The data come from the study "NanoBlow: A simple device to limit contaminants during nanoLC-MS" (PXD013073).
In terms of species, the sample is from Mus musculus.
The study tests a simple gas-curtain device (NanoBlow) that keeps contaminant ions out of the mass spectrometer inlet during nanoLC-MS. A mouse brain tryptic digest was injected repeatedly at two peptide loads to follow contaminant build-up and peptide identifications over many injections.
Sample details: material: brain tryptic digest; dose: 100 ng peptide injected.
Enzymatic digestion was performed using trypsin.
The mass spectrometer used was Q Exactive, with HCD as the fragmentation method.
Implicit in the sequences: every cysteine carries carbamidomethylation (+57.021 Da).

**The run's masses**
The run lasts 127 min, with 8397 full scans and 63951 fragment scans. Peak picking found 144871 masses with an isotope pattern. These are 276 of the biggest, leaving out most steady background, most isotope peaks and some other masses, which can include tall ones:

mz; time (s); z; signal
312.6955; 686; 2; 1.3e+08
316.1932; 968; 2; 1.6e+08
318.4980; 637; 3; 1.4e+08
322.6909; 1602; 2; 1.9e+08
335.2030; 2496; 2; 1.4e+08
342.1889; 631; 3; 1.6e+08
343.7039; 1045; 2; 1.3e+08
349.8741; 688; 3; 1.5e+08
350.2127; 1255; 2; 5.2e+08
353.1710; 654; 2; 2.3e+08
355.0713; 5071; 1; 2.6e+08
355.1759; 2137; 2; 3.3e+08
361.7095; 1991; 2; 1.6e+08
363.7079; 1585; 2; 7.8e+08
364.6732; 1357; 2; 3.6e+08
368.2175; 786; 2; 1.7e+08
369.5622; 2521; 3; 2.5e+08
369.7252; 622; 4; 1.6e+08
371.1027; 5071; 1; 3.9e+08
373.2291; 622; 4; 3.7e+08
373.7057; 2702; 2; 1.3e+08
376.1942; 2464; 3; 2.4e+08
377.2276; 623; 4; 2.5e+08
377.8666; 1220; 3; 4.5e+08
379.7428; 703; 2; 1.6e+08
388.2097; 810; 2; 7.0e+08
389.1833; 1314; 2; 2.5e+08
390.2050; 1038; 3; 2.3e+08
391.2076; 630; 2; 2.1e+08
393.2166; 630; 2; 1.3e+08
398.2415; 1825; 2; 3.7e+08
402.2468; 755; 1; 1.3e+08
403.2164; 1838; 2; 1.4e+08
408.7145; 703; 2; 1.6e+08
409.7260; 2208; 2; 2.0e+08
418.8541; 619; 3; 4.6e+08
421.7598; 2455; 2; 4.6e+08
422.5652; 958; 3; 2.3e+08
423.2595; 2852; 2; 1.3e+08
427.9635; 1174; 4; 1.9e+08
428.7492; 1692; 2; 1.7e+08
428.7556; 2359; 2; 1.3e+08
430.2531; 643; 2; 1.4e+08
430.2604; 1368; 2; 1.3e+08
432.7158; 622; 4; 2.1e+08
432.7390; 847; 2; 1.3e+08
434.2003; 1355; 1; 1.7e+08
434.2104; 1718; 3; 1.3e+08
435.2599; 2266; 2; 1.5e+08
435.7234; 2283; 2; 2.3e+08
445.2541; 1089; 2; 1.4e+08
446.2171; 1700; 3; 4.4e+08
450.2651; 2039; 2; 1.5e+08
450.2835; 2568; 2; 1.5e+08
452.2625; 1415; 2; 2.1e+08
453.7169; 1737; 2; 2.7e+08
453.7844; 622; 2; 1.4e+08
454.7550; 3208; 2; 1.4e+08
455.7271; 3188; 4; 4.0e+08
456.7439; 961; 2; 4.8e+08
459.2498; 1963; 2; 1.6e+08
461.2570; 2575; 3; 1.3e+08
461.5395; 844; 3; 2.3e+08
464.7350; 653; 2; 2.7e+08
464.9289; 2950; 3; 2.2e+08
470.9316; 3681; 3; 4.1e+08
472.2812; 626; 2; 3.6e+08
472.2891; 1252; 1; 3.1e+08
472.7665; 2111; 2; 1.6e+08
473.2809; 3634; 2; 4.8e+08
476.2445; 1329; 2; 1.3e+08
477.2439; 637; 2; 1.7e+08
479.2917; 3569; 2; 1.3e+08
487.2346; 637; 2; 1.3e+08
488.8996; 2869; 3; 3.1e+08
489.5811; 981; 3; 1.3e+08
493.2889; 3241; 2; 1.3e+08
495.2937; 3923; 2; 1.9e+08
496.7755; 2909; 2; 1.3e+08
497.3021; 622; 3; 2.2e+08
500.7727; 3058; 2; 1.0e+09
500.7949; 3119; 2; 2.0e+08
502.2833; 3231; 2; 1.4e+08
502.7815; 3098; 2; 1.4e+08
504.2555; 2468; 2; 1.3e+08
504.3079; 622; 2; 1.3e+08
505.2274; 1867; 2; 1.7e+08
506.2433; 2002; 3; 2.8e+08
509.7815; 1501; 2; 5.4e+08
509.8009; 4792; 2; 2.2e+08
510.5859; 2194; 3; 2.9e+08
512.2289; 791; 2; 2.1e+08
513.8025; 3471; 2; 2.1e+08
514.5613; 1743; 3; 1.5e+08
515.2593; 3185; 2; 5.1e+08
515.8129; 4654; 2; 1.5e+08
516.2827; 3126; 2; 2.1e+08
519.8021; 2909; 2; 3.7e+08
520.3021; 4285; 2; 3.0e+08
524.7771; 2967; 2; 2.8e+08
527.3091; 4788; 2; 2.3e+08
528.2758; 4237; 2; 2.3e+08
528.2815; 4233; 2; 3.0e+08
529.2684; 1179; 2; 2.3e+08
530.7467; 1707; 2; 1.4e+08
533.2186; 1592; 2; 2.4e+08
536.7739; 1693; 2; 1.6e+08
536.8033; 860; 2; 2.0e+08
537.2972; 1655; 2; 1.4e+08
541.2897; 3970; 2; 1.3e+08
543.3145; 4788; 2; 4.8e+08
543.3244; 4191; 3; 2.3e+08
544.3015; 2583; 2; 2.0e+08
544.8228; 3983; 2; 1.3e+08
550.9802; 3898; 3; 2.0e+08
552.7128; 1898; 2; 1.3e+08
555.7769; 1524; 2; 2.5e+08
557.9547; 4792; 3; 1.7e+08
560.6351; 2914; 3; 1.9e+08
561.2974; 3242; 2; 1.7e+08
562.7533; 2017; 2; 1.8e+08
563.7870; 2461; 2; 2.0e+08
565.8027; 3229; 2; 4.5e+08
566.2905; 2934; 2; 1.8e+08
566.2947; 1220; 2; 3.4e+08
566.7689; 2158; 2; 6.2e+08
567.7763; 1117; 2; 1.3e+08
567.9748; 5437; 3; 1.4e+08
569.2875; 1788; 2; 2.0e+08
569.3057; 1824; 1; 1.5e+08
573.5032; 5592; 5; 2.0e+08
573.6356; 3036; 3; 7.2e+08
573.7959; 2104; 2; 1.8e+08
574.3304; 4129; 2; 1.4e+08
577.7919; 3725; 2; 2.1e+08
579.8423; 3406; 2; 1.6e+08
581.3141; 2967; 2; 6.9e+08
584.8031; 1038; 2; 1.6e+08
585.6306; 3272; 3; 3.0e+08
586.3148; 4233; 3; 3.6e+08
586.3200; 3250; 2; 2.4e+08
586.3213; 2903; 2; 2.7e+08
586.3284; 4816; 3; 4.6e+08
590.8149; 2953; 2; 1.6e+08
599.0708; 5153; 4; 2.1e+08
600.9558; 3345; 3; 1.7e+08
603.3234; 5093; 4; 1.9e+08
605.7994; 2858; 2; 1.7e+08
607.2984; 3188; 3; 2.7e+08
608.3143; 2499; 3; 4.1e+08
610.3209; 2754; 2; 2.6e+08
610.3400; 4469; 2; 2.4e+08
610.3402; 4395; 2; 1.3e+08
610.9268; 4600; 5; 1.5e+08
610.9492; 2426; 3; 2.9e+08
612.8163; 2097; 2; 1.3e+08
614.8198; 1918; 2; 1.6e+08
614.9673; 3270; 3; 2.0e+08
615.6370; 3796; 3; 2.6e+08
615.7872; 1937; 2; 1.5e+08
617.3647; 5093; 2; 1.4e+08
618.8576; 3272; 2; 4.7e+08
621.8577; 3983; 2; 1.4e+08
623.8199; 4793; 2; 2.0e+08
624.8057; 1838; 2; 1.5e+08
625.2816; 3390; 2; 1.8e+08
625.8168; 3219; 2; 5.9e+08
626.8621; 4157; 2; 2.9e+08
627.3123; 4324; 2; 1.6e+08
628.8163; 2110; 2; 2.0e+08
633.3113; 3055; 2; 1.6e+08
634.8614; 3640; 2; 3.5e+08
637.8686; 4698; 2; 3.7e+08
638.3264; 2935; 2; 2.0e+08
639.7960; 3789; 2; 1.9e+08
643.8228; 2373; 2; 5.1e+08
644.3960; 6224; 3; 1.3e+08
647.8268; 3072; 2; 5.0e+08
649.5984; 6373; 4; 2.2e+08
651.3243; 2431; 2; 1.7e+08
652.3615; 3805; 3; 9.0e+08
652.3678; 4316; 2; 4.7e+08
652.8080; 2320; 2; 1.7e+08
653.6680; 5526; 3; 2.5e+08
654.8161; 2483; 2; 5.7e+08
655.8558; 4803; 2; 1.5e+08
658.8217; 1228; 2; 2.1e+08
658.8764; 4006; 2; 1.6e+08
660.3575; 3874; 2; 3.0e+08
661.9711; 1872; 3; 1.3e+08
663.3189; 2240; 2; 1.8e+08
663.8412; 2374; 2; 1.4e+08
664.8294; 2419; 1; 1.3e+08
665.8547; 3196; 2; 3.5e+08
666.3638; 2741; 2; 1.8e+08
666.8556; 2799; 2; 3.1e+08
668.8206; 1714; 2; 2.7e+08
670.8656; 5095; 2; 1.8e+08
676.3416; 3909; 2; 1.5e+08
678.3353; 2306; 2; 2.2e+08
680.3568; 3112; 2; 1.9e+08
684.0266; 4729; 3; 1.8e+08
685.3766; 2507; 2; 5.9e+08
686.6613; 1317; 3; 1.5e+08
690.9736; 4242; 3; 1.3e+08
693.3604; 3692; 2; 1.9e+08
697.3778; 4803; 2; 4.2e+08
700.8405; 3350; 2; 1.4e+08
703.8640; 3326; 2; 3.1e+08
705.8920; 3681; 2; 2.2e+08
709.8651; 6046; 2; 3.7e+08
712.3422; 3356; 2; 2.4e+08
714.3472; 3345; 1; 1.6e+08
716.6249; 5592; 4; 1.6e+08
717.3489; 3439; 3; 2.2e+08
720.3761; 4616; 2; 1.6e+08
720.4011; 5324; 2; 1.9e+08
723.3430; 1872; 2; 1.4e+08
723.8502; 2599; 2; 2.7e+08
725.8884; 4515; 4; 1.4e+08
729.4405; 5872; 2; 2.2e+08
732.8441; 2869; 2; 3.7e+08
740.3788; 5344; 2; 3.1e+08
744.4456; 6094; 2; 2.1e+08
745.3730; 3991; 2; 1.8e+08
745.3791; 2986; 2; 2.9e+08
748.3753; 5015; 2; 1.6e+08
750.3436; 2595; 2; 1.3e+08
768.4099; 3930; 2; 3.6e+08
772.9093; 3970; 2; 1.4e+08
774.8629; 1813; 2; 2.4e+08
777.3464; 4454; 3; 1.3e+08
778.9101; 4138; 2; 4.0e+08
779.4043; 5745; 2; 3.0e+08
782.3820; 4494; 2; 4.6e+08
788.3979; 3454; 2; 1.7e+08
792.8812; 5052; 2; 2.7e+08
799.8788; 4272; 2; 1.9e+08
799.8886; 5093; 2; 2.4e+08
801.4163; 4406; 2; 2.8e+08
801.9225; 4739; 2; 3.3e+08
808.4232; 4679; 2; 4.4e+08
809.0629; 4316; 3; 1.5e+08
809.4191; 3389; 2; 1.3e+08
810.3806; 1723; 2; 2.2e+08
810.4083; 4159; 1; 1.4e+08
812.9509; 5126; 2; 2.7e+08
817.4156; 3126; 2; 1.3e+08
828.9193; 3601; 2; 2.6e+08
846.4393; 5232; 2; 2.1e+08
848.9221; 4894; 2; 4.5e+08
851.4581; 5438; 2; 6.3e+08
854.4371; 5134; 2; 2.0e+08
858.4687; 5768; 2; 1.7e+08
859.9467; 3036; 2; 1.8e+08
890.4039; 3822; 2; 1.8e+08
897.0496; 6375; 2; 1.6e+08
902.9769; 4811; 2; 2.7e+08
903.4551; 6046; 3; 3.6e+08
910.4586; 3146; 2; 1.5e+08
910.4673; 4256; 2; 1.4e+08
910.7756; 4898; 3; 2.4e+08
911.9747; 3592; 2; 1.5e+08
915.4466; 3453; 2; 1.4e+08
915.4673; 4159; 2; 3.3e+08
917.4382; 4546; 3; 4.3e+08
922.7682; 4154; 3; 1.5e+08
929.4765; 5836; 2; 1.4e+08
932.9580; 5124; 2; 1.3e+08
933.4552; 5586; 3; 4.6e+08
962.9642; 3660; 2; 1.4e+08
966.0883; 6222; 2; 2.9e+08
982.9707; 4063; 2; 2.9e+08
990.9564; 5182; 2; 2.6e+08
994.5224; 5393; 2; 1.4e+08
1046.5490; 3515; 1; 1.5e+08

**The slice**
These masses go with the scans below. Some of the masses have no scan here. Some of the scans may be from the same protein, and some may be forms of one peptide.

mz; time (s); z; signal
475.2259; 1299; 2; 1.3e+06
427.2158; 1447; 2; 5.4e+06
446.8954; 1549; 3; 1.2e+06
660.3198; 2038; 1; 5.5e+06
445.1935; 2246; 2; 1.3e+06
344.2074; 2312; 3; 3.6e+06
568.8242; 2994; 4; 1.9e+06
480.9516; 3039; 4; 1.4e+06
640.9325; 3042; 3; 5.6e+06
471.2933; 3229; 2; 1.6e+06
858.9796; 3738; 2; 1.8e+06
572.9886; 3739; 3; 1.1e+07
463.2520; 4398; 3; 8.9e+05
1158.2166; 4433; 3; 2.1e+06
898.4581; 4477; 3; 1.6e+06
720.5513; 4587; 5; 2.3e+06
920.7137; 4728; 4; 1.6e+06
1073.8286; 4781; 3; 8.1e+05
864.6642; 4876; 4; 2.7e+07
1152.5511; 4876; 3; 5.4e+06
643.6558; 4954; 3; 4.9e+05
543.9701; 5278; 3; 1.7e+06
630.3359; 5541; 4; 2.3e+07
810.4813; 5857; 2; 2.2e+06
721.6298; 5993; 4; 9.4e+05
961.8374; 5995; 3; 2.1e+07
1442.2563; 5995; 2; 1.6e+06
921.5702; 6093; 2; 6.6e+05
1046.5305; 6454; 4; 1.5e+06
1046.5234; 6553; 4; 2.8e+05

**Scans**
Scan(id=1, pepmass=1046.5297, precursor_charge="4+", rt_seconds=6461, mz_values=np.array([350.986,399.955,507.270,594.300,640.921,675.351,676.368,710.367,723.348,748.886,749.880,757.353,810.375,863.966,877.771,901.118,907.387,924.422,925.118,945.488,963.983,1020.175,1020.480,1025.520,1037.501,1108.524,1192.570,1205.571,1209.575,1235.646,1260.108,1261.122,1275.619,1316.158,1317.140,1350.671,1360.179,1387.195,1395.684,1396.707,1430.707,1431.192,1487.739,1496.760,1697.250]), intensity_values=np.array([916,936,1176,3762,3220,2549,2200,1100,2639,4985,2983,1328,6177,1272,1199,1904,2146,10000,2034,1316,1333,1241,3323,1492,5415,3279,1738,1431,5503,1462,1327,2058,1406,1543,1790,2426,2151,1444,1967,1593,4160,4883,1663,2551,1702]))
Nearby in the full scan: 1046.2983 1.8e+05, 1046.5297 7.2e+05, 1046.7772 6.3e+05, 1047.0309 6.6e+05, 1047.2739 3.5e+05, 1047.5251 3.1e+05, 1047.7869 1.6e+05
Best hit: AALPSHVVTMLDNFPTN[Deamidated]LHPM[Oxidation]SQLSAAITALNSESNFAR 35%; alternatively AALPSHVVTMLDNFPTNLHPM[Oxidation]SQLSAAITALNSESNFAR selected as M+1 30%; alternatively AALPSHVVTMLDNFPTNLHPM[Oxidation]SQ[Deamidated]LSAAITALNSESNFAR 15%
Source protein: Citrate synthase, mitochondrial (Cs, Q9CZU6), if the peptide is right
Annotation under the best match: y4 507.270 | y5 594.300 | b13^2+ 675.351 | b7 676.368 | y6 723.348 | b14^2+ 748.886 | y7 810.375 | y8-NH3 907.387 | y8 924.422 | y9-NH3 1020.480 | y9 1037.501 | y10 1108.524 | y11-NH3 1192.570 | y11 1209.575 | b12 1235.646 | b23^2+ 1260.108 | b25^2+ 1360.179 | b26-NH3^2+ 1387.195 | b26^2+ 1395.684 | b27^2+ 1431.192 | b28^2+ 1487.739 | b14 1496.760

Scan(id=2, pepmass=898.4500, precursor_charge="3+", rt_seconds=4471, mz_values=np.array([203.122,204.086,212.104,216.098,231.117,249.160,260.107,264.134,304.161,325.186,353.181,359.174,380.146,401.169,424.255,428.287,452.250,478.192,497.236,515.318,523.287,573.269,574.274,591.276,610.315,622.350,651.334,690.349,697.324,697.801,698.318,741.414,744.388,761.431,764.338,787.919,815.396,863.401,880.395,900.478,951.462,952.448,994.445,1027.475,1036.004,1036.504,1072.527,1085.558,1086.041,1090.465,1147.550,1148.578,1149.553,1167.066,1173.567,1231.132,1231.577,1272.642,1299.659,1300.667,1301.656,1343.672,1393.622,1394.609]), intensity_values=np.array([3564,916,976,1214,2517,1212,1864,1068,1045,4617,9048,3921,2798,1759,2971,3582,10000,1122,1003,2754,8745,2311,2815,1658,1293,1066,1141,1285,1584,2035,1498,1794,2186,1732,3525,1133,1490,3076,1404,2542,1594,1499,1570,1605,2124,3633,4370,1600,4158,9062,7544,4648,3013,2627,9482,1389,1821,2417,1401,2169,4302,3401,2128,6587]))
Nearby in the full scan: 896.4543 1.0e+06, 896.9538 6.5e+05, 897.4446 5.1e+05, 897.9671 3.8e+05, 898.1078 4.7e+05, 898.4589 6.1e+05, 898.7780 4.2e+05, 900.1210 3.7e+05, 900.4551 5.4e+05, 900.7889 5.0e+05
Best hit: VMQYVNGATTTHQLPVAEAMLTCR selected as M+2 80%; alternatively VMQYVN[Deamidated]GATTTHQLPVAEAMLTCR selected as M+1 10%
Either deamidation, or the instrument picked a heavier isotope.
Source protein: Phosphofurin acidic cluster sorting protein 1 (Pacs1, Q8K212)
Annotation under the best match: a2 203.122 | b2 231.117 | b3 359.174 | y10^2+ 574.274 | b8 863.401 | y7 880.395 | y19-NH3^2+ 1027.475 | y19^2+ 1036.004 | y19^2+ M+1 1036.504 | y20^2+ 1085.558 | y10 1147.550 | y21^2+ 1167.066

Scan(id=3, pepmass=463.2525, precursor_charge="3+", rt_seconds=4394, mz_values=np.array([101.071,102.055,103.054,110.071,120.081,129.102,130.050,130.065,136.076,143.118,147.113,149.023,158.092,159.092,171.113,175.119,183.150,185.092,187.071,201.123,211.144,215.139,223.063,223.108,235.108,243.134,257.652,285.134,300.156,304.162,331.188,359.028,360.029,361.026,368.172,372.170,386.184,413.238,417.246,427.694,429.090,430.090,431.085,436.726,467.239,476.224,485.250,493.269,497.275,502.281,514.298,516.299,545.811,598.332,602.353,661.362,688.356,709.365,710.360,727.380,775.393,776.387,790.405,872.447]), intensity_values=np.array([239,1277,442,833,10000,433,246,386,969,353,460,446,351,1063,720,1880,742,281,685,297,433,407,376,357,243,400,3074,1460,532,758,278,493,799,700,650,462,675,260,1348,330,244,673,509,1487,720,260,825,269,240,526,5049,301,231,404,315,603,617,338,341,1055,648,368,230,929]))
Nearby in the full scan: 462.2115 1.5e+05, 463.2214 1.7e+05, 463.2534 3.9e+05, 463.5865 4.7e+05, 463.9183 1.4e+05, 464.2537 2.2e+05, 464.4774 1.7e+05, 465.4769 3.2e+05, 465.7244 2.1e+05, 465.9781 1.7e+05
Best hit: FHTVIEFPLER 99%
Source protein: Rho GTPase-activating protein 32 (Arhgap32, Q811P8)
Annotation: imm(E) 102.055 | imm(H) 110.071 | imm(F) 120.081 | y1-NH3 158.092 | y1 175.119 | int(PL-CO) 183.150 | int(TV) 201.123 | int(PL) 211.144 | int(IE-CO) 215.139 | int(IE) 243.134 | y4^2+ 257.652 | b2 285.134 | y2 304.162 | y5^2+ 331.188 | b3-H2O 368.172 | b3 386.184 | y3 417.246 | b4-H2O 467.239 | b4 485.250 | y8-NH3^2+ 493.269 | y4-NH3 497.275 | y4 514.298 | b5 598.332 | y5 661.362 | b6-H2O 709.365 | b6 727.380 | y6 790.405

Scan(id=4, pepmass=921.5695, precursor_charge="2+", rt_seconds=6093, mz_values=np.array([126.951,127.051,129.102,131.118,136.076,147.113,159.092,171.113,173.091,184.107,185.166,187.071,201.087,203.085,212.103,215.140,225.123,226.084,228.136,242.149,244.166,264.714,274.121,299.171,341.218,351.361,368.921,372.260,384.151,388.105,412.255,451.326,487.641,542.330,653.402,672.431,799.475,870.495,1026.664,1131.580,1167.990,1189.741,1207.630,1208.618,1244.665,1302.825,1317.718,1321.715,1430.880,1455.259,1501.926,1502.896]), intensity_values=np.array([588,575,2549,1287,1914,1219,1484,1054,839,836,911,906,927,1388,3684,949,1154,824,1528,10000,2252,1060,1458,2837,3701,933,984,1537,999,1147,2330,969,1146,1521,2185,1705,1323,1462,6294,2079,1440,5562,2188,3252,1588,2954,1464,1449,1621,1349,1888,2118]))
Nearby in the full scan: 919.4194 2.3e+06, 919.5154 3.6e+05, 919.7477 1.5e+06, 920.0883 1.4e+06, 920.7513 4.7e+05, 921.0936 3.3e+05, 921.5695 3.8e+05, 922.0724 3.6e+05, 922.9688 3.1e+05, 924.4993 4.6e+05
Best hit: LQVAQLYPIAIFIKPK 99%
Source protein: Disks large homolog 2 (Dlg2, Q91XM9)
Annotation: y1-H2O 129.102 | imm(Y) 136.076 | y1 147.113 | int(VA) 171.113 | b2-NH3 225.123 | int(QV) 228.136 | b2 242.149 | y2 244.166 | int(QVA) 299.171 | b3 341.218 | y3 372.260 | b4 412.255 | int(PIAIF) 542.330 | b6 653.402 | y9 1026.664 | y10 1189.741 | y11 1302.825 | y12 1430.880 | y13 1501.926

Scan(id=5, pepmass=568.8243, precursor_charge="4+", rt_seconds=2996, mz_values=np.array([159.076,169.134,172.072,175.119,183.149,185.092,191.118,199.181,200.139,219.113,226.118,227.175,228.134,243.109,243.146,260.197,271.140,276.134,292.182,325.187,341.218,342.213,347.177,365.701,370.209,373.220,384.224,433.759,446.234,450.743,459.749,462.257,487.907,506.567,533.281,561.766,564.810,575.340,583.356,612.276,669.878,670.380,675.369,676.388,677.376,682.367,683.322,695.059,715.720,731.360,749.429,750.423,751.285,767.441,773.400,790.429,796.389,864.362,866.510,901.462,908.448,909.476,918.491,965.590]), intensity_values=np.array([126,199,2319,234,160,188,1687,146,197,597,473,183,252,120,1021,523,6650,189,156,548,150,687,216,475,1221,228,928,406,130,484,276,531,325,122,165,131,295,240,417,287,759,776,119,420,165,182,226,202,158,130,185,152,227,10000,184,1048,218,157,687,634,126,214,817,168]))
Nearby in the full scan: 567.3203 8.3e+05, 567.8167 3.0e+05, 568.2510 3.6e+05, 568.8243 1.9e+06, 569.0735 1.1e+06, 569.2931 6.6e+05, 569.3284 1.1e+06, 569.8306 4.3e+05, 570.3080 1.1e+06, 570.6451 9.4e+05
Best hit: KVAAGHELQPLAIVDQRPSSR 90%
Source protein: Gap junction alpha-1 protein (Gja1, P23242)
Annotation: y1 175.119 | y6^2+ 365.701 | y4 446.234 | y10^2+ 564.810 | y12^2+ 669.878 | y12^2+ M+1 670.380 | y19^3+ 682.367
Further peaks fit a co-eluting peptide: GNVVPSPLPTR (2+, m/z 568.83): b2 172.072 | b3 271.140 | b4 370.209 | y3 373.220 | y5 583.356 | y7 767.441 | y8 866.510

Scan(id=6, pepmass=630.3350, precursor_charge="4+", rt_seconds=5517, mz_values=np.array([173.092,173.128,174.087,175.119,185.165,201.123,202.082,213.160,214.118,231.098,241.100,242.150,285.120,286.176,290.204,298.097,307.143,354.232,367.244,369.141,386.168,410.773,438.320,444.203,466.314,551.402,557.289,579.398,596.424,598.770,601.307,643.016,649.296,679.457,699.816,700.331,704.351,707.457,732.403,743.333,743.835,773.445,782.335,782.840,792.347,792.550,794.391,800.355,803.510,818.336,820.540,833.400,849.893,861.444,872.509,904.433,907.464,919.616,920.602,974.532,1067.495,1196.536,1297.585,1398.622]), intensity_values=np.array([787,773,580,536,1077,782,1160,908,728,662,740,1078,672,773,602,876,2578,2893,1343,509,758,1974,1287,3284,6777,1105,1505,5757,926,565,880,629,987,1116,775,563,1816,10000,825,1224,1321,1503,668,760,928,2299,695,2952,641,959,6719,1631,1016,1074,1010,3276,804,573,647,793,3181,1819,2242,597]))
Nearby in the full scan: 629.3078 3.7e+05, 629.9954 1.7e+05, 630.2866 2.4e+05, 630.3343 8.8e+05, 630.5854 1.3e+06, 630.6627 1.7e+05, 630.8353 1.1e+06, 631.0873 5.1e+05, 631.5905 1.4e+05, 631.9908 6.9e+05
Best hit: RPLVLQLVNSTTEYAEFLHCK 99%
Source protein: Dynamin-1 (Dnm1, P39053)
Annotation: int(NS-CO) 174.087 | b3-H2O^2+ 175.119 | int(LV-CO) 185.165 | int(NS) 202.082 | int(LV) 213.160 | int(VN) 214.118 | int(TE) 231.098 | int(LQ) 242.150 | b5^2+ 290.204 | int(HC) 298.097 | y2 307.143 | b6^2+ 354.232 | b3 367.244 | b7^2+ 410.773 | a4 438.320 | y3 444.203 | b4 466.314 | a5 551.402 | y4 557.289 | b5 579.398 | y9^2+ 598.770 | y10^2+ 649.296 | a6 679.457 | y11^2+ 699.816 | y5 704.351 | b6 707.457 | y12^2+ 743.333 | y12^2+ M+1 743.835 | y13^2+ 800.355 | b7-NH3 803.510 | b7 820.540 | y6 833.400 | y14^2+ 849.893 | y7 904.433 | b8 919.616 | y8 1067.495 | y9 1196.536 | y10 1297.585 | y11 1398.622

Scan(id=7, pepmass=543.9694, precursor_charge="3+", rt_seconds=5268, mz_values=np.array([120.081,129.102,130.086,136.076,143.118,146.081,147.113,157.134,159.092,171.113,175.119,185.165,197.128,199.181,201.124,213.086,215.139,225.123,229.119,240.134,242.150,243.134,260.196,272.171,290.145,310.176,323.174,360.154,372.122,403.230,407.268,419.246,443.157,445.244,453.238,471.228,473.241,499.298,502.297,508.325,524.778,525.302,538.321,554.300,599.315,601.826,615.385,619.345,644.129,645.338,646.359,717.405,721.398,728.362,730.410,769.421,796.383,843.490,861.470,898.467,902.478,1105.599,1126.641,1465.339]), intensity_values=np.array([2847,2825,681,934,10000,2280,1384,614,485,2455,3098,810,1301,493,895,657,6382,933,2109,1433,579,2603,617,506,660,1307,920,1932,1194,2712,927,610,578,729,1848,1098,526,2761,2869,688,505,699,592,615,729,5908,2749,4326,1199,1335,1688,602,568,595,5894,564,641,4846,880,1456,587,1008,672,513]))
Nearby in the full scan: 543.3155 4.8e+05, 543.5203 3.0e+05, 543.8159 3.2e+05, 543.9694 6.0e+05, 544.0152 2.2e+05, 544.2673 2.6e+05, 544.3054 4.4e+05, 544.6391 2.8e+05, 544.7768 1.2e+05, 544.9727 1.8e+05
Best hit: GIEKPPFELPDFIK 99%
Source protein: Splicing factor 3B subunit 2 (Sf3b2, Q3UJB0)
Annotation: imm(F) 120.081 | y1-H2O 129.102 | y1-NH3 130.086 | a2 143.118 | y1 147.113 | b2 171.113 | y2 260.196 | y5^2+ 310.176 | int(PDF) 360.154 | y3 407.268 | int(LPDF) 473.241 | b5 525.302 | y10^2+ 601.826 | y5 619.345 | b7 769.421 | y7 861.470 | b8 898.467 | y9 1105.599

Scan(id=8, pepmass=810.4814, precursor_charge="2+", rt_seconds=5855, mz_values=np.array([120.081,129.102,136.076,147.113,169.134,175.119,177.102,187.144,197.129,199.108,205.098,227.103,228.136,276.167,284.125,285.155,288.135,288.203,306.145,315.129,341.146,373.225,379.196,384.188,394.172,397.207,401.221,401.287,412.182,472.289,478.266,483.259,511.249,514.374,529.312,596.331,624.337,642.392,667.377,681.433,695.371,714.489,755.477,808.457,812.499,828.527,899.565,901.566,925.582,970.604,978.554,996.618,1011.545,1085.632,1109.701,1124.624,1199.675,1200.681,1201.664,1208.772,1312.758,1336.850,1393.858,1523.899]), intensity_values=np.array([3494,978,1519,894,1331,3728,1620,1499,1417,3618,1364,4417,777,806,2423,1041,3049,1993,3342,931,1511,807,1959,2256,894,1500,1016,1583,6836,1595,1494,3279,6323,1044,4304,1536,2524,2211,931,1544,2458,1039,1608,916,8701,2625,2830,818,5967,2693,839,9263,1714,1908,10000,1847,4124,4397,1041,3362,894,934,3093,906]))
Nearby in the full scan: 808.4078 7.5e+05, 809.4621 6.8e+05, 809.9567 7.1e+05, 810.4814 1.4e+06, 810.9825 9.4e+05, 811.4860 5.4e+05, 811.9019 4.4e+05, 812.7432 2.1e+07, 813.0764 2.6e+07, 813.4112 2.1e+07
Best hit: PEGGAVLALGLLGPVTR 90%
Source protein: Intercellular adhesion molecule 5 (Icam5, Q60625)
Annotation: int(PV-CO) 169.134 | y1 175.119 | int(PV) 197.129 | a2 199.108 | b2 227.103 | int(GAV) 228.136 | y2 276.167 | b3 284.125 | int(GGAV) 285.155 | int(EGGA) 315.129 | b4 341.146 | a5 384.188 | b5-H2O 394.172 | b5 412.182 | y4 472.289 | a6 483.259 | b6 511.249 | y5 529.312 | b7 624.337 | y6 642.392 | a8 667.377 | b8 695.371 | y7 755.477 | b9 808.457 | y8 812.499 | y9 925.582 | b11 978.554 | y10 996.618 | y11 1109.701 | y12 1208.772 | y15 1393.858

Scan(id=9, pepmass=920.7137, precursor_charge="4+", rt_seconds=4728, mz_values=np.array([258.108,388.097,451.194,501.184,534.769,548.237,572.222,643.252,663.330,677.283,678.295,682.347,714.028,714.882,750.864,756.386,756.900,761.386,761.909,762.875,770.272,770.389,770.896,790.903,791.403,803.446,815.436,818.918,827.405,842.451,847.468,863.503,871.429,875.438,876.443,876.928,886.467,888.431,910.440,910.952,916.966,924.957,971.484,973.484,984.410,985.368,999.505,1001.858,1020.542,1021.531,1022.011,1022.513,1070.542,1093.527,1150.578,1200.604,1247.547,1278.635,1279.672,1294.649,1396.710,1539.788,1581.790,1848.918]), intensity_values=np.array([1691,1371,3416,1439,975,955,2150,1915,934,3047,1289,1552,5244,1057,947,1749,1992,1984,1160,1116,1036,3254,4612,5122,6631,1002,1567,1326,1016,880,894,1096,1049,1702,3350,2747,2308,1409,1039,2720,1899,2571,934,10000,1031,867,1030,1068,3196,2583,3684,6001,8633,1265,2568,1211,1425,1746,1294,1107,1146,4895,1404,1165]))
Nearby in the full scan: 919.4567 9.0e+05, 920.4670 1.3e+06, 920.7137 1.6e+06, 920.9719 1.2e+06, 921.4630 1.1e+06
Best hit: no reliable match

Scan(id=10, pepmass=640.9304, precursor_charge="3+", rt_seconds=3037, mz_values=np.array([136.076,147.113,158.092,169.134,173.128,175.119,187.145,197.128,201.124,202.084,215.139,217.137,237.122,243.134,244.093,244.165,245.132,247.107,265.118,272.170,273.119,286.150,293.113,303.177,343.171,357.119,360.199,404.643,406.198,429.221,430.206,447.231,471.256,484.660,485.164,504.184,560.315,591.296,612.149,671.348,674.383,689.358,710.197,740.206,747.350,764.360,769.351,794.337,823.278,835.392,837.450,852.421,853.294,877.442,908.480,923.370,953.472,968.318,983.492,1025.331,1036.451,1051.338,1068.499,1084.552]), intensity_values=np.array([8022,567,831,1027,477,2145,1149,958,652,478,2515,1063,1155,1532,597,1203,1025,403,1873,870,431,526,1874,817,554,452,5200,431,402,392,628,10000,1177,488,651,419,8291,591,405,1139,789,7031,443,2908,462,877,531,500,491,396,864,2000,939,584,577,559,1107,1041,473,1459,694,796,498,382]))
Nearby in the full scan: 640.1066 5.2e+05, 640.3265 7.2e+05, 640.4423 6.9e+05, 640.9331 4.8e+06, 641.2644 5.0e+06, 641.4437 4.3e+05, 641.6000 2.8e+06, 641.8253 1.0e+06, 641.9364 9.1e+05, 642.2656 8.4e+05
Best hit: IEGSGDQIDTYELSGGAR with an iron(III) ion in place of three protons (+52.911 Da); the site is not settled 90%
Source protein: Dynamin-1 (Dnm1, P39053)
Annotation: imm(Y) 136.076 | y1-NH3 158.092 | int(LS-CO) 173.128 | y1 175.119 | int(LS) 201.124 | int(GSG) 202.084 | a2 215.139 | int(TY-CO) 237.122 | b2 243.134 | int(TY-H2O) 247.107 | int(TY) 265.118 | int(SGGA) 273.119 | y3-NH3 286.150 | int(YE) 293.113 | y3 303.177 | y4-NH3 343.171 | y4 360.199 | int(YEL) 406.198 | y5-H2O 429.221 | y5-NH3 430.206 | y5 447.231 | y6 560.315 | y11^2+ 591.296 | b6 612.149 | y7-H2O 671.348 | y7 689.358 | b7 740.206 | y8-NH3 835.392 | y8 852.421 | b8 853.294 | y9 953.472 | b9 968.318 | y10 1068.499

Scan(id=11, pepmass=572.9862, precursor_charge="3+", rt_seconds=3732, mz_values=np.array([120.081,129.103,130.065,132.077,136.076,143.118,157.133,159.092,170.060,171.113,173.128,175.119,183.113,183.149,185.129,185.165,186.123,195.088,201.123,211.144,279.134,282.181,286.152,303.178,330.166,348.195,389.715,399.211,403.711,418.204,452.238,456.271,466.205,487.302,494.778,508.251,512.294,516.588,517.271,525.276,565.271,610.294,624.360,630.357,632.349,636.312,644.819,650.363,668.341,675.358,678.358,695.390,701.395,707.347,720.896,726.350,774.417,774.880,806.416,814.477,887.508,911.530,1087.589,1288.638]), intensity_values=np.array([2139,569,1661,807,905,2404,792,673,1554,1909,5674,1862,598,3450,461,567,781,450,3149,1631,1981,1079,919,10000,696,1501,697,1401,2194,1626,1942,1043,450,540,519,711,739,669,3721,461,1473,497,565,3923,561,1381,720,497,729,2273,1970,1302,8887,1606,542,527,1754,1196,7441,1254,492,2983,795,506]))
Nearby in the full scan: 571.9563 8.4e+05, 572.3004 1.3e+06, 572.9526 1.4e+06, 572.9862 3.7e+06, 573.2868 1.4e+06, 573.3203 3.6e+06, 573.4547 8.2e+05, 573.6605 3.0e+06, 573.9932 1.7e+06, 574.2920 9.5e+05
Best hit: VAAGHELQPLAIVDQR 99%
Source protein: Gap junction alpha-1 protein (Gja1, P23242)
Annotation: a2 143.118 | int(LA-CO) 157.133 | b2 171.113 | y1 175.119 | int(PL-CO) 183.149 | int(LA) 185.129 | int(GH) 195.088 | int(PL) 211.144 | int(PLA) 282.181 | y2-NH3 286.152 | y2 303.178 | b8^2+ 403.711 | y3 418.204 | b9^2+ 452.238 | y8^2+ 456.271 | int(HELQ) 508.251 | y4 517.271 | b6 565.271 | y5 630.357 | a7 650.363 | b7 678.358 | y6 701.395 | b8 806.416 | y7 814.477 | y8 911.530 | b11 1087.589

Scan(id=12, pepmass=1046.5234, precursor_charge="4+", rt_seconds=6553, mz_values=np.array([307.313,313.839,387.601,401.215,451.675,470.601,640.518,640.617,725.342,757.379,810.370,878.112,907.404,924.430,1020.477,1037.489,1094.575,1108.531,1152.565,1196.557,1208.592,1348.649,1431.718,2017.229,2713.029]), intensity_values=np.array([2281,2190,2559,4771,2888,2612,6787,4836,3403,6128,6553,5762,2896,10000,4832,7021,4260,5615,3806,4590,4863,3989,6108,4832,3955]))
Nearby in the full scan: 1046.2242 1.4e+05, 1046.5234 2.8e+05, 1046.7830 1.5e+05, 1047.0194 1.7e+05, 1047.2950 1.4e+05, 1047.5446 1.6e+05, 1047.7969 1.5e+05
Best hit: AALPSHVVTM[Oxidation]LDN[Deamidated]FPTNLHPMSQLSAAITALNSESNFAR 30%; alternatively AALPSHVVTM[Oxidation]LDNFPTN[Deamidated]LHPMSQLSAAITALNSESNFAR 10%
Localization is not certain.
Source protein: Citrate synthase, mitochondrial (Cs, Q9CZU6), if the peptide is right
Annotation under the best match: b14^2+ 757.379 | y7 810.370 | b24^3+ 878.112 | y8-NH3 907.404 | y8 924.430 | y9-NH3 1020.477 | y9 1037.489 | y10 1108.531 | b21^2+ 1152.565 | b13-H2O 1348.649

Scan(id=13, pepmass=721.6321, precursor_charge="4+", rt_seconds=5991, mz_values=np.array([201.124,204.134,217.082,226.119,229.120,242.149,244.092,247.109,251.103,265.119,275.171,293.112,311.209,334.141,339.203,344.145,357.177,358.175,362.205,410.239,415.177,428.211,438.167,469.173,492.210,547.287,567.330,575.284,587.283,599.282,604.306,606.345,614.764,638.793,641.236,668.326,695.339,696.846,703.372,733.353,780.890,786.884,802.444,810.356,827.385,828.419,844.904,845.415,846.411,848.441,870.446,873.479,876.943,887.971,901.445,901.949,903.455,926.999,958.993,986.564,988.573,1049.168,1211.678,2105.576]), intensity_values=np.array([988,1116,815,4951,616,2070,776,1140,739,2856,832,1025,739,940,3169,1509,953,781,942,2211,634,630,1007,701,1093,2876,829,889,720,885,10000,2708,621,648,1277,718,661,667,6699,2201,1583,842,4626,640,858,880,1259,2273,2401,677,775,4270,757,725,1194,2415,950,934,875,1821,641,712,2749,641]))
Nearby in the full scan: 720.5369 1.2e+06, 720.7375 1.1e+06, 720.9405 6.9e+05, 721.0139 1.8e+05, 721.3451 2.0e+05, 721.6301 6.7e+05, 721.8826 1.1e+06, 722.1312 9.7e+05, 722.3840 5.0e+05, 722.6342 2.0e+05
Best hit: LQDAFSAIGQNADLDLPQIAVVGGQSAGK 99%
Source protein: Dynamin-1 (Dnm1, P39053)
Annotation: int(DL-CO) 201.124 | y2 204.134 | int(PQ) 226.119 | int(DL) 229.120 | b2 242.149 | int(QD) 244.092 | y3 275.171 | int(DAF) 334.141 | int(LPQ) 339.203 | int(DLD) 344.145 | b3 357.177 | y4 362.205 | int(PQIA) 410.239 | b4 428.211 | y6 547.287 | b5 575.284 | y7-NH3 587.283 | y7 604.306 | y13^2+ 606.345 | y8 703.372 | b7 733.353 | y9 802.444 | b8-H2O 828.419 | y10 873.479 | b9 903.455 | y19^2+ 926.999 | y11 986.564 | y13 1211.678

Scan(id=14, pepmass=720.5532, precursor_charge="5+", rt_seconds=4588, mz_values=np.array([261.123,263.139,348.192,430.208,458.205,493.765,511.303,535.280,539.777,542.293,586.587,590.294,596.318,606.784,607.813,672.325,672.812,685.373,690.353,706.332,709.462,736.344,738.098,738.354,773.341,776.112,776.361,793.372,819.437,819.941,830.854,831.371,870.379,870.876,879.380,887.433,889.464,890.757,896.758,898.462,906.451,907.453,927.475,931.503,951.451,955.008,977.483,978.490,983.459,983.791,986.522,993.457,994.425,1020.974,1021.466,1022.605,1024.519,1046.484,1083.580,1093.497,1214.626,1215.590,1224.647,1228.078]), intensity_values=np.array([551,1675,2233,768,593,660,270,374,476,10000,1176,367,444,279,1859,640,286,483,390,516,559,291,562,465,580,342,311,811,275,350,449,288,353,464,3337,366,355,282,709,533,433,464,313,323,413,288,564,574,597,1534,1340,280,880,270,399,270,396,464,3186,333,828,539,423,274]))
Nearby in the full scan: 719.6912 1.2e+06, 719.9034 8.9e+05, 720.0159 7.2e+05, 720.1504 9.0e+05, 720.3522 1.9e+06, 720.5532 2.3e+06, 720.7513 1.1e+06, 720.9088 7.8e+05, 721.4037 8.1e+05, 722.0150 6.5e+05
Best hit: SFLLSTPYPHYHLGLLPDSDMTSHSQHSTATR selected as M+2 90%
Source protein: Disks large homolog 2 (Dlg2, Q91XM9)
Annotation: b3 348.192 | y5 535.280 | y16^3+ 586.587 | y11^2+ 606.784 | y14^2+ 773.341 | y15^2+ 830.854 | y16-H2O^2+ 870.379 | y16-H2O^2+ M+1 870.876 | y16^2+ 879.380 | y8 887.433 | y24^3+ 896.758 | y26^3+ 983.459 | y26^3+ M+1 983.791 | y19^2+ 1020.974 | y19^2+ M+1 1021.466

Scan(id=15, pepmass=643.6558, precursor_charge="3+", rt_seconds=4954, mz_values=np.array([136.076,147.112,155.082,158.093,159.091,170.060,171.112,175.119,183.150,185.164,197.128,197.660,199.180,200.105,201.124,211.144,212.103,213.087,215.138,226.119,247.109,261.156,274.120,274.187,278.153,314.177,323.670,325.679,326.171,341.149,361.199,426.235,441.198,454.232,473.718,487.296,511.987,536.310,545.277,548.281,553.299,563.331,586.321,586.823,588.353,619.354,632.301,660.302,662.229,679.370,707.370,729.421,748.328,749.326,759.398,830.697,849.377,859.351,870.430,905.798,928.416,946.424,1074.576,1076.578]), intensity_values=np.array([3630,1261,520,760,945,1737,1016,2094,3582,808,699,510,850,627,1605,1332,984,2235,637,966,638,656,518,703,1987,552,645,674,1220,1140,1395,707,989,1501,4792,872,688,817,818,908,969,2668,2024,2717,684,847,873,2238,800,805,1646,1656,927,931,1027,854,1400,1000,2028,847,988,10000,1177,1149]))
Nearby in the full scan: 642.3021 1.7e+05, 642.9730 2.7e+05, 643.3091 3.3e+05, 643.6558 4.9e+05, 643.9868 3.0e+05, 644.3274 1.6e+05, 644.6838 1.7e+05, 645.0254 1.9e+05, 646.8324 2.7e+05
Best hit: PIPDIGGGYIPTEEEWR 99%
Source protein: OCIA domain-containing protein 1 (Ociad1, Q9CRD0)
Annotation: imm(Y) 136.076 | y1-NH3 158.093 | imm(W) 159.091 | int(IG) 171.112 | y1 175.119 | a2 183.150 | b2 211.144 | int(PD) 213.087 | int(IPD) 326.171 | y2 361.199 | y7^2+ 473.718 | b5 536.310 | y11-NH3^2+ 660.302 | b8 707.370 | y5 748.328 | y6 849.377 | b9 870.430 | y7-H2O 928.416 | y7 946.424

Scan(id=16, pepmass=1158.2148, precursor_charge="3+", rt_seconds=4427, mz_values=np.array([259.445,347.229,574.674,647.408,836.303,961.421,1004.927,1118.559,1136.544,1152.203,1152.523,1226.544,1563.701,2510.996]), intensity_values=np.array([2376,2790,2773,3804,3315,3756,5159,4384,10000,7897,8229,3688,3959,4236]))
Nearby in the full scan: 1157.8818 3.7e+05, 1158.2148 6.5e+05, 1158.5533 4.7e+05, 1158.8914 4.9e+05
Best hit: KESESCDCLQGFQ[Deamidated]LTHSLGGGTGSGM[Oxidation]GTLLISK 40%; alternatively KESESCDCLQ[Deamidated]GFQLTHSLGGGTGSGM[Oxidation]GTLLISK 10%
Localization is not certain.
Source protein: Tubulin beta-2A chain (Tubb2a, Q7TMM9) (or a close relative), if the peptide is right
Annotation under the best match: y3 347.229 | b7 836.303 | b16^2+ 961.421 | b17^2+ 1004.927 | y23^2+ 1118.559 | precursor-H2O^3+ 1152.203 | precursor-NH3^3+ 1152.523 | b30^2+ 1563.701

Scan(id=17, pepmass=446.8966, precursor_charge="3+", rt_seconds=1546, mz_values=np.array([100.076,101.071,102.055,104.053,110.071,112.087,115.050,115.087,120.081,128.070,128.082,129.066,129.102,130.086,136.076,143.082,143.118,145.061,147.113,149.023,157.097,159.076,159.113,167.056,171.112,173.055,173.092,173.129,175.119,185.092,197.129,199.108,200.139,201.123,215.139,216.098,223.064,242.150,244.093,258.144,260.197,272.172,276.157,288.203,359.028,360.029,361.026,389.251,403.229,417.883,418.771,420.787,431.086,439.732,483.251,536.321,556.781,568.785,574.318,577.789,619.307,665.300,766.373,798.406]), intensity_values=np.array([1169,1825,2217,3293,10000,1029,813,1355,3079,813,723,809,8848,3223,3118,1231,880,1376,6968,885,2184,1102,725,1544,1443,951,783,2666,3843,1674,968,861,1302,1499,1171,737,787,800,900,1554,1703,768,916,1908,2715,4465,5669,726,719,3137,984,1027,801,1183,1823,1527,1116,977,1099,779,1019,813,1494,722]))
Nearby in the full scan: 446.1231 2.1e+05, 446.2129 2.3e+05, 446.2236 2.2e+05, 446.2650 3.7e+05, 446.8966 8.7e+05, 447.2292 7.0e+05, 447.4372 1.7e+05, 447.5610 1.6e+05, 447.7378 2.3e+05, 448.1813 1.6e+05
Best hit: SPENISHADQLK 90%
Source protein: Cyclin-dependent kinase-like 5 (Cdkl5, Q3UTQ8)
Annotation: imm(Q) 101.071 | imm(E) 102.055 | imm(H) 110.071 | y1-H2O 129.102 | y1-NH3 130.086 | y1 147.113 | a2 157.097 | b2 185.092 | y2 260.197 | y11^3+ 417.883 | y10-H2O^2+ 568.785 | y5 574.318 | y10^2+ 577.789 | y7 798.406

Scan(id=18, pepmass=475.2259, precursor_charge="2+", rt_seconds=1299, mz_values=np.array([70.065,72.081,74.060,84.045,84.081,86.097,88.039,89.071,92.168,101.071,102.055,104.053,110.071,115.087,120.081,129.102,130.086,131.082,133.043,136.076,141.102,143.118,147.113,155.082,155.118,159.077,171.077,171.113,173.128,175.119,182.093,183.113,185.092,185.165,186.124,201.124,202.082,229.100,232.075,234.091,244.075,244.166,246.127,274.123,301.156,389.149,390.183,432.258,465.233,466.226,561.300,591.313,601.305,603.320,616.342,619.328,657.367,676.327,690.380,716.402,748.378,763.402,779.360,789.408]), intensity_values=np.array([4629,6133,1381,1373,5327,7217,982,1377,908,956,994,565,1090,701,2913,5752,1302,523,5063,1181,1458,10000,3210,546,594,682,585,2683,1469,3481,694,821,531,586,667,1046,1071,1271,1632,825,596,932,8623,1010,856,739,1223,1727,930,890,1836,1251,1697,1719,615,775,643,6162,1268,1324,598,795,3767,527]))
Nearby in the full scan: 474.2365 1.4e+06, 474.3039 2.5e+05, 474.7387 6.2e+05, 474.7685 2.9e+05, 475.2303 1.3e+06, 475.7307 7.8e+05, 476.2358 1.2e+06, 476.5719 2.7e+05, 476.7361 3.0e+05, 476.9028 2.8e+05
Best hit: CLDVSNNK 90%
Source protein: NALP-beta (Nlrp4d, Q66X24)
Annotation: imm(V) 72.081 | imm(K-NH3) 84.081 | imm(L/I) 86.097 | imm(D) 88.039 | y1-H2O 129.102 | y1-NH3 130.086 | a1 133.043 | y1 147.113 | a2 246.127 | b2 274.123 | b3 389.149 | y5 561.300 | y6 676.327 | y7 789.408

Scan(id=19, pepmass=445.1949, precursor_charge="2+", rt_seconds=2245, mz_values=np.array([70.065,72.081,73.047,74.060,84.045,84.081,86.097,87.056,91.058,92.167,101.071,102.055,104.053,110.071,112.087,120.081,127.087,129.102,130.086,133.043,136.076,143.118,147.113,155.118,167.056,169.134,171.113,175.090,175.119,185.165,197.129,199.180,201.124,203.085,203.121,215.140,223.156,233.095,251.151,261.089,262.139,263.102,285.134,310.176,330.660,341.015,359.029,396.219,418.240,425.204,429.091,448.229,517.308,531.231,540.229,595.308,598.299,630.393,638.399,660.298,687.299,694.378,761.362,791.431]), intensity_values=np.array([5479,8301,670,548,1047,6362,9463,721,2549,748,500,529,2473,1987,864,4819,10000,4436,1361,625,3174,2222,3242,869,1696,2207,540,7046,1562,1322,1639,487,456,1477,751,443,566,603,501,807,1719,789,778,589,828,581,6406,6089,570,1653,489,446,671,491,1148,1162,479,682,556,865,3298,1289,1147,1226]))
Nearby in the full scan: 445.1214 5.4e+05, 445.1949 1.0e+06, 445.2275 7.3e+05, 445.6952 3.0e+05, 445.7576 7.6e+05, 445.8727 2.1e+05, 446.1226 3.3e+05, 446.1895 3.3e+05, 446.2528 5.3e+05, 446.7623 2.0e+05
Best hit: AMFDYDK 99%
Source protein: Disks large homolog 2 (Dlg2, Q91XM9)
Annotation: imm(K-NH3) 84.081 | imm(M) 104.053 | imm(F) 120.081 | y1-H2O 129.102 | y1-NH3 130.086 | imm(Y) 136.076 | y1 147.113 | a2 175.090 | b2 203.085 | y2 262.139 | y3 425.204 | y4 540.229 | y5 687.299

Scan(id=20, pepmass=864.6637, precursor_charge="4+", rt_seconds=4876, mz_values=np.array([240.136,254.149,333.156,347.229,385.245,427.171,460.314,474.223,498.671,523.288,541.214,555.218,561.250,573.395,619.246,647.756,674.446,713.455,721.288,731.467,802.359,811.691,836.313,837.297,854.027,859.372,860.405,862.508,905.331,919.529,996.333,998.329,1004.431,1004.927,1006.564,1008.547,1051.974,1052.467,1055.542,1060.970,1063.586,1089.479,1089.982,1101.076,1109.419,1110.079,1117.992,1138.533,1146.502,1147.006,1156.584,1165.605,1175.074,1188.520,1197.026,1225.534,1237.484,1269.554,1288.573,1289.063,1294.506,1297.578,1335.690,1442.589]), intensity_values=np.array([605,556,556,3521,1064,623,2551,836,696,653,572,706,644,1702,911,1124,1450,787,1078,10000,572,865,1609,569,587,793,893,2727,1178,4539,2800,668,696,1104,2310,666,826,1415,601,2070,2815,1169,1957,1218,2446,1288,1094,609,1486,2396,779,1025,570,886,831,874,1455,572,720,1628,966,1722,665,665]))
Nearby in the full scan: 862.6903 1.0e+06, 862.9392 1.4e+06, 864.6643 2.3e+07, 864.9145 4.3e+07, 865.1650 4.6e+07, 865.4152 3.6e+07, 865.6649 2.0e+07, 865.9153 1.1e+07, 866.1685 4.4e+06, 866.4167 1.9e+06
Best hit: KESESCDCLQGFQLTHSLGGGTGSGMGTLLISK 99%
Source protein: Tubulin beta-2A chain (Tubb2a, Q7TMM9) (or a close relative)
Annotation: b2-H2O 240.136 | int(QGF) 333.156 | y3 347.229 | int(GTLL) 385.245 | y4 460.314 | b4 474.223 | b8^2+ 498.671 | y11-H2O^2+ 523.288 | b9^2+ 555.218 | b5 561.250 | y5 573.395 | b10^2+ 619.246 | b11^2+ 647.756 | y6 674.446 | y7-H2O 713.455 | b6 721.288 | y7 731.467 | b7 836.313 | precursor-NH3^4+ 860.405 | y8 862.508 | y9 919.529 | b8 996.333 | b17^2+ 1004.431 | b17^2+ M+1 1004.927 | y10 1006.564 | b18-H2O^2+ 1051.974 | b18-NH3^2+ 1052.467 | b18^2+ 1060.970 | y11 1063.586 | b19^2+ 1089.479 | b19^2+ M+1 1089.982 | y23-H2O^2+ 1101.076 | b9 1109.419 | y23^2+ 1110.079 | b20^2+ 1117.992 | b21^2+ 1146.502 | b21^2+ M+1 1147.006 | y24-NH3^2+ 1165.605 | b22-NH3^2+ 1188.520 | b22^2+ 1197.026 | b23^2+ 1225.534 | b10 1237.484 | b25-H2O^2+ 1288.573 | b25-NH3^2+ 1289.063 | b11 1294.506 | b25^2+ 1297.578 | y15 1335.690

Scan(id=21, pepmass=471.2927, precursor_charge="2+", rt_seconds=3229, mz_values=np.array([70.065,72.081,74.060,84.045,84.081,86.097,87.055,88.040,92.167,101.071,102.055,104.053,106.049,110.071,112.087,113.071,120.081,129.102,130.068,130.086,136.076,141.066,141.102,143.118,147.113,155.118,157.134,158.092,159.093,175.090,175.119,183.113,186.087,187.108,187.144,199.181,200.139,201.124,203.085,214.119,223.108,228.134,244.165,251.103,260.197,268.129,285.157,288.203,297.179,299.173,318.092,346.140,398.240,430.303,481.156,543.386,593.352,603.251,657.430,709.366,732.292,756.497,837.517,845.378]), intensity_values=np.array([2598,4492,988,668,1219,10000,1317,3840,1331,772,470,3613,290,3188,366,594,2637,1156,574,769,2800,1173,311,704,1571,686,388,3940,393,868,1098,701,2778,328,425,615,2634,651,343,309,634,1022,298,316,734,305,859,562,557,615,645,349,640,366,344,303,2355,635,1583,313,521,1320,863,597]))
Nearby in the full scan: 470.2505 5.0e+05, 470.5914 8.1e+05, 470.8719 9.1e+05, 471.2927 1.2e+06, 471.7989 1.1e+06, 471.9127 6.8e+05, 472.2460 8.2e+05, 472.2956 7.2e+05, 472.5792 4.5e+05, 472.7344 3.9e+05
Best hit: NAVNLAVLK 99%
Source protein: Glutamate receptor 2 (Gria2, P23819)
Annotation: imm(V) 72.081 | imm(K-NH3) 84.081 | imm(L/I) 86.097 | a1 87.055 | y1-H2O 129.102 | y1-NH3 130.086 | y1 147.113 | a2 158.092 | b2 186.087 | y2 260.197 | b3-NH3 268.129 | b3 285.157 | int(NLA) 299.173 | int(AVNL) 398.240 | y4 430.303 | y5 543.386 | y6 657.430 | y7 756.497

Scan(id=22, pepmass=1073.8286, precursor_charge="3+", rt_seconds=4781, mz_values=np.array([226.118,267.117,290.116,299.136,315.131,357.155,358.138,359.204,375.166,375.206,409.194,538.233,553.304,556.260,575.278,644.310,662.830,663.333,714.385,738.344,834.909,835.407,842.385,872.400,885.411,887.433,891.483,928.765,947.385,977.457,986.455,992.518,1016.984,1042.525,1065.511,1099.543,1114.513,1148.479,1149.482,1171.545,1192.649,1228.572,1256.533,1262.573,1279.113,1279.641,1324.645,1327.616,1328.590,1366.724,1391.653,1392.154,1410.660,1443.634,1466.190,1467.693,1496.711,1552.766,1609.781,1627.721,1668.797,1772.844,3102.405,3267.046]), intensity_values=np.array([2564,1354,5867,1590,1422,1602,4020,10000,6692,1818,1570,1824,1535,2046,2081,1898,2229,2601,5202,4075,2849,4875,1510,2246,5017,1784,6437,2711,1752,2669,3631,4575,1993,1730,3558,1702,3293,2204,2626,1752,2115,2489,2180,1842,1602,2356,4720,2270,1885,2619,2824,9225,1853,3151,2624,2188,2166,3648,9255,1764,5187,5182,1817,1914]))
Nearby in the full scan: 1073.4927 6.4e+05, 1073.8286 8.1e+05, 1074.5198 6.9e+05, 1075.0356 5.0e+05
Best hit: AAM[Oxidation]FPETLDEGMQ[Deamidated]IPSTQFDAAHPTNVQR 75%
Source protein: Catenin beta-1 (Ctnnb1, Q02248), if the peptide is right
Annotation: b3-CH4SO 226.118 | b3 290.116 | y6 714.385 | y15^2+ 834.909 | y15^2+ M+1 835.407 | y26^3+ 977.457 | y20^2+ 1114.513 | y22^2+ 1228.572 | y23^2+ 1279.113 | y25^2+ 1392.154 | y13-NH3 1467.693 | y15 1668.797

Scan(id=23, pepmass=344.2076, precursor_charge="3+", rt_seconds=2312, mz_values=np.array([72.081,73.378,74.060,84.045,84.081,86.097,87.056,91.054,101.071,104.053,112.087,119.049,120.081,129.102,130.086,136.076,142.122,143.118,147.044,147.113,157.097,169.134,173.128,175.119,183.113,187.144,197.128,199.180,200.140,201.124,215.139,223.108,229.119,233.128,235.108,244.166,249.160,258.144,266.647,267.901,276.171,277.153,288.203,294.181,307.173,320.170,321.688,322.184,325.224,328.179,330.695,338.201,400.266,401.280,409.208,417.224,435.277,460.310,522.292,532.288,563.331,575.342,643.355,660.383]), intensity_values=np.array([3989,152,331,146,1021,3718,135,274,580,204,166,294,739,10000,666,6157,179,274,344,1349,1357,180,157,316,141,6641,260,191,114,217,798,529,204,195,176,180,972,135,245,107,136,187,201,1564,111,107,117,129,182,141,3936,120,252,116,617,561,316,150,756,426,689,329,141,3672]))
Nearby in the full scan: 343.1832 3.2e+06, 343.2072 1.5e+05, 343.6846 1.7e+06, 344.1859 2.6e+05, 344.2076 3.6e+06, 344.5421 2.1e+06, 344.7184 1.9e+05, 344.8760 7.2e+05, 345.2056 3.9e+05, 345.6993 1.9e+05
Best hit: GVTIPYRPK 99%
Source protein: Poly(rC)-binding protein 2 (Pcbp2, Q61990)
Annotation: imm(V) 72.081 | y1^2+ 74.060 | imm(K-NH3) 84.081 | imm(L/I) 86.097 | imm(R-NH3) 112.087 | a2 129.102 | y1-NH3 130.086 | imm(Y) 136.076 | y1 147.113 | b2 157.097 | int(VT-CO) 173.128 | int(VT-H2O) 183.113 | int(TI-CO) 187.144 | int(TI-H2O) 197.128 | int(VT) 201.124 | int(TI) 215.139 | y2 244.166 | b3 258.144 | int(YR) 320.170 | y5-NH3^2+ 322.184 | y5^2+ 330.695 | precursor-H2O^3+ 338.201 | y3 400.266 | int(PYR) 417.224 | y4 563.331 | y5-NH3 643.355 | y5 660.383

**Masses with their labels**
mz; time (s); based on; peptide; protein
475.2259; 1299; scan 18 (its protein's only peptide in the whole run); CLDVSNNK; Nlrp4d (rests on one peptide)
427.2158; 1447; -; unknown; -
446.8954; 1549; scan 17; SPENISHADQLK; Cdkl5
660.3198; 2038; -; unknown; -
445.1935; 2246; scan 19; AMFDYDK; Dlg2
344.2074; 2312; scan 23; GVTIPYRPK; Pcbp2
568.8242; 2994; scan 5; KVAAGHELQPLAIVDQRPSSR; Gja1
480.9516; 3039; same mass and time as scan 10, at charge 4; IEGSGDQIDTYELSGGAR with an iron(III) ion in place of three protons (+52.911 Da); the site is not settled; Dnm1
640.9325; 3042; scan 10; IEGSGDQIDTYELSGGAR and an iron(III) ion in place of three protons (+52.911 Da), position not fixed by the fragments; Dnm1
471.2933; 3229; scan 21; NAVNLAVLK; Gria2
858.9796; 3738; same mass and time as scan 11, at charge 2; VAAGHELQPLAIVDQR; Gja1
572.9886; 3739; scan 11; VAAGHELQPLAIVDQR; Gja1
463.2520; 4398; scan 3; FHTVIEFPLER; Arhgap32
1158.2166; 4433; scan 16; KESESCDCLQGFQ[Deamidated]LTHSLGGGTGSGM[Oxidation]GTLLISK (only a guess); Tubb2a (or a close relative), if the peptide is right
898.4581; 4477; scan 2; VMQYVNGATTTHQLPVAEAMLTCR selected as M+2 (uncertain); Pacs1
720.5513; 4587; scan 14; SFLLSTPYPHYHLGLLPDSDMTSHSQHSTATR selected as M+2; Dlg2
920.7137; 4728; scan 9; unknown; -
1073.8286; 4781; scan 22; AAM[Oxidation]FPETLDEGMQ[Deamidated]IPSTQFDAAHPTNVQR (uncertain); Ctnnb1, if the peptide is right
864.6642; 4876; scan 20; KESESCDCLQGFQLTHSLGGGTGSGMGTLLISK; Tubb2a (or a close relative)
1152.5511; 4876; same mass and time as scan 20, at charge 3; KESESCDCLQGFQLTHSLGGGTGSGMGTLLISK; Tubb2a (or a close relative)
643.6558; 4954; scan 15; PIPDIGGGYIPTEEEWR; Ociad1
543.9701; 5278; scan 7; GIEKPPFELPDFIK; Sf3b2
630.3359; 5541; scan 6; RPLVLQLVNSTTEYAEFLHCK; Dnm1
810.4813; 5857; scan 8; PEGGAVLALGLLGPVTR; Icam5
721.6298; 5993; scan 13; LQDAFSAIGQNADLDLPQIAVVGGQSAGK; Dnm1
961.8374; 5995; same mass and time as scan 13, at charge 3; LQDAFSAIGQNADLDLPQIAVVGGQSAGK; Dnm1
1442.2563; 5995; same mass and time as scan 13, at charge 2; LQDAFSAIGQNADLDLPQIAVVGGQSAGK; Dnm1
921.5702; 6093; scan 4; LQVAQLYPIAIFIKPK; Dlg2
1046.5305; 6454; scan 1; AALPSHVVTMLDNFPTN[Deamidated]LHPM[Oxidation]SQLSAAITALNSESNFAR (only a guess); Cs, if the peptide is right
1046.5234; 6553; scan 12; AALPSHVVTM[Oxidation]LDN[Deamidated]FPTNLHPMSQLSAAITALNSESNFAR (only a guess); Cs, if the peptide is right

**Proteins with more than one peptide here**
- Scans 4, 14 and 19: 3 peptides of Disks large homolog 2 (Dlg2, Q91XM9). These scans cover residues 372-403, 543-549 and 766-781 of its 852 residues.
- Scans 5 and 11: 2 peptides of Gap junction alpha-1 protein (Gja1, P23242). These scans cover residues 346-366 of its 382 residues.
- Scans 6, 10 and 13: 3 peptides of Dynamin-1 (Dnm1, P39053). These scans cover residues 16-44, 67-87 and 344-361 of its 867 residues.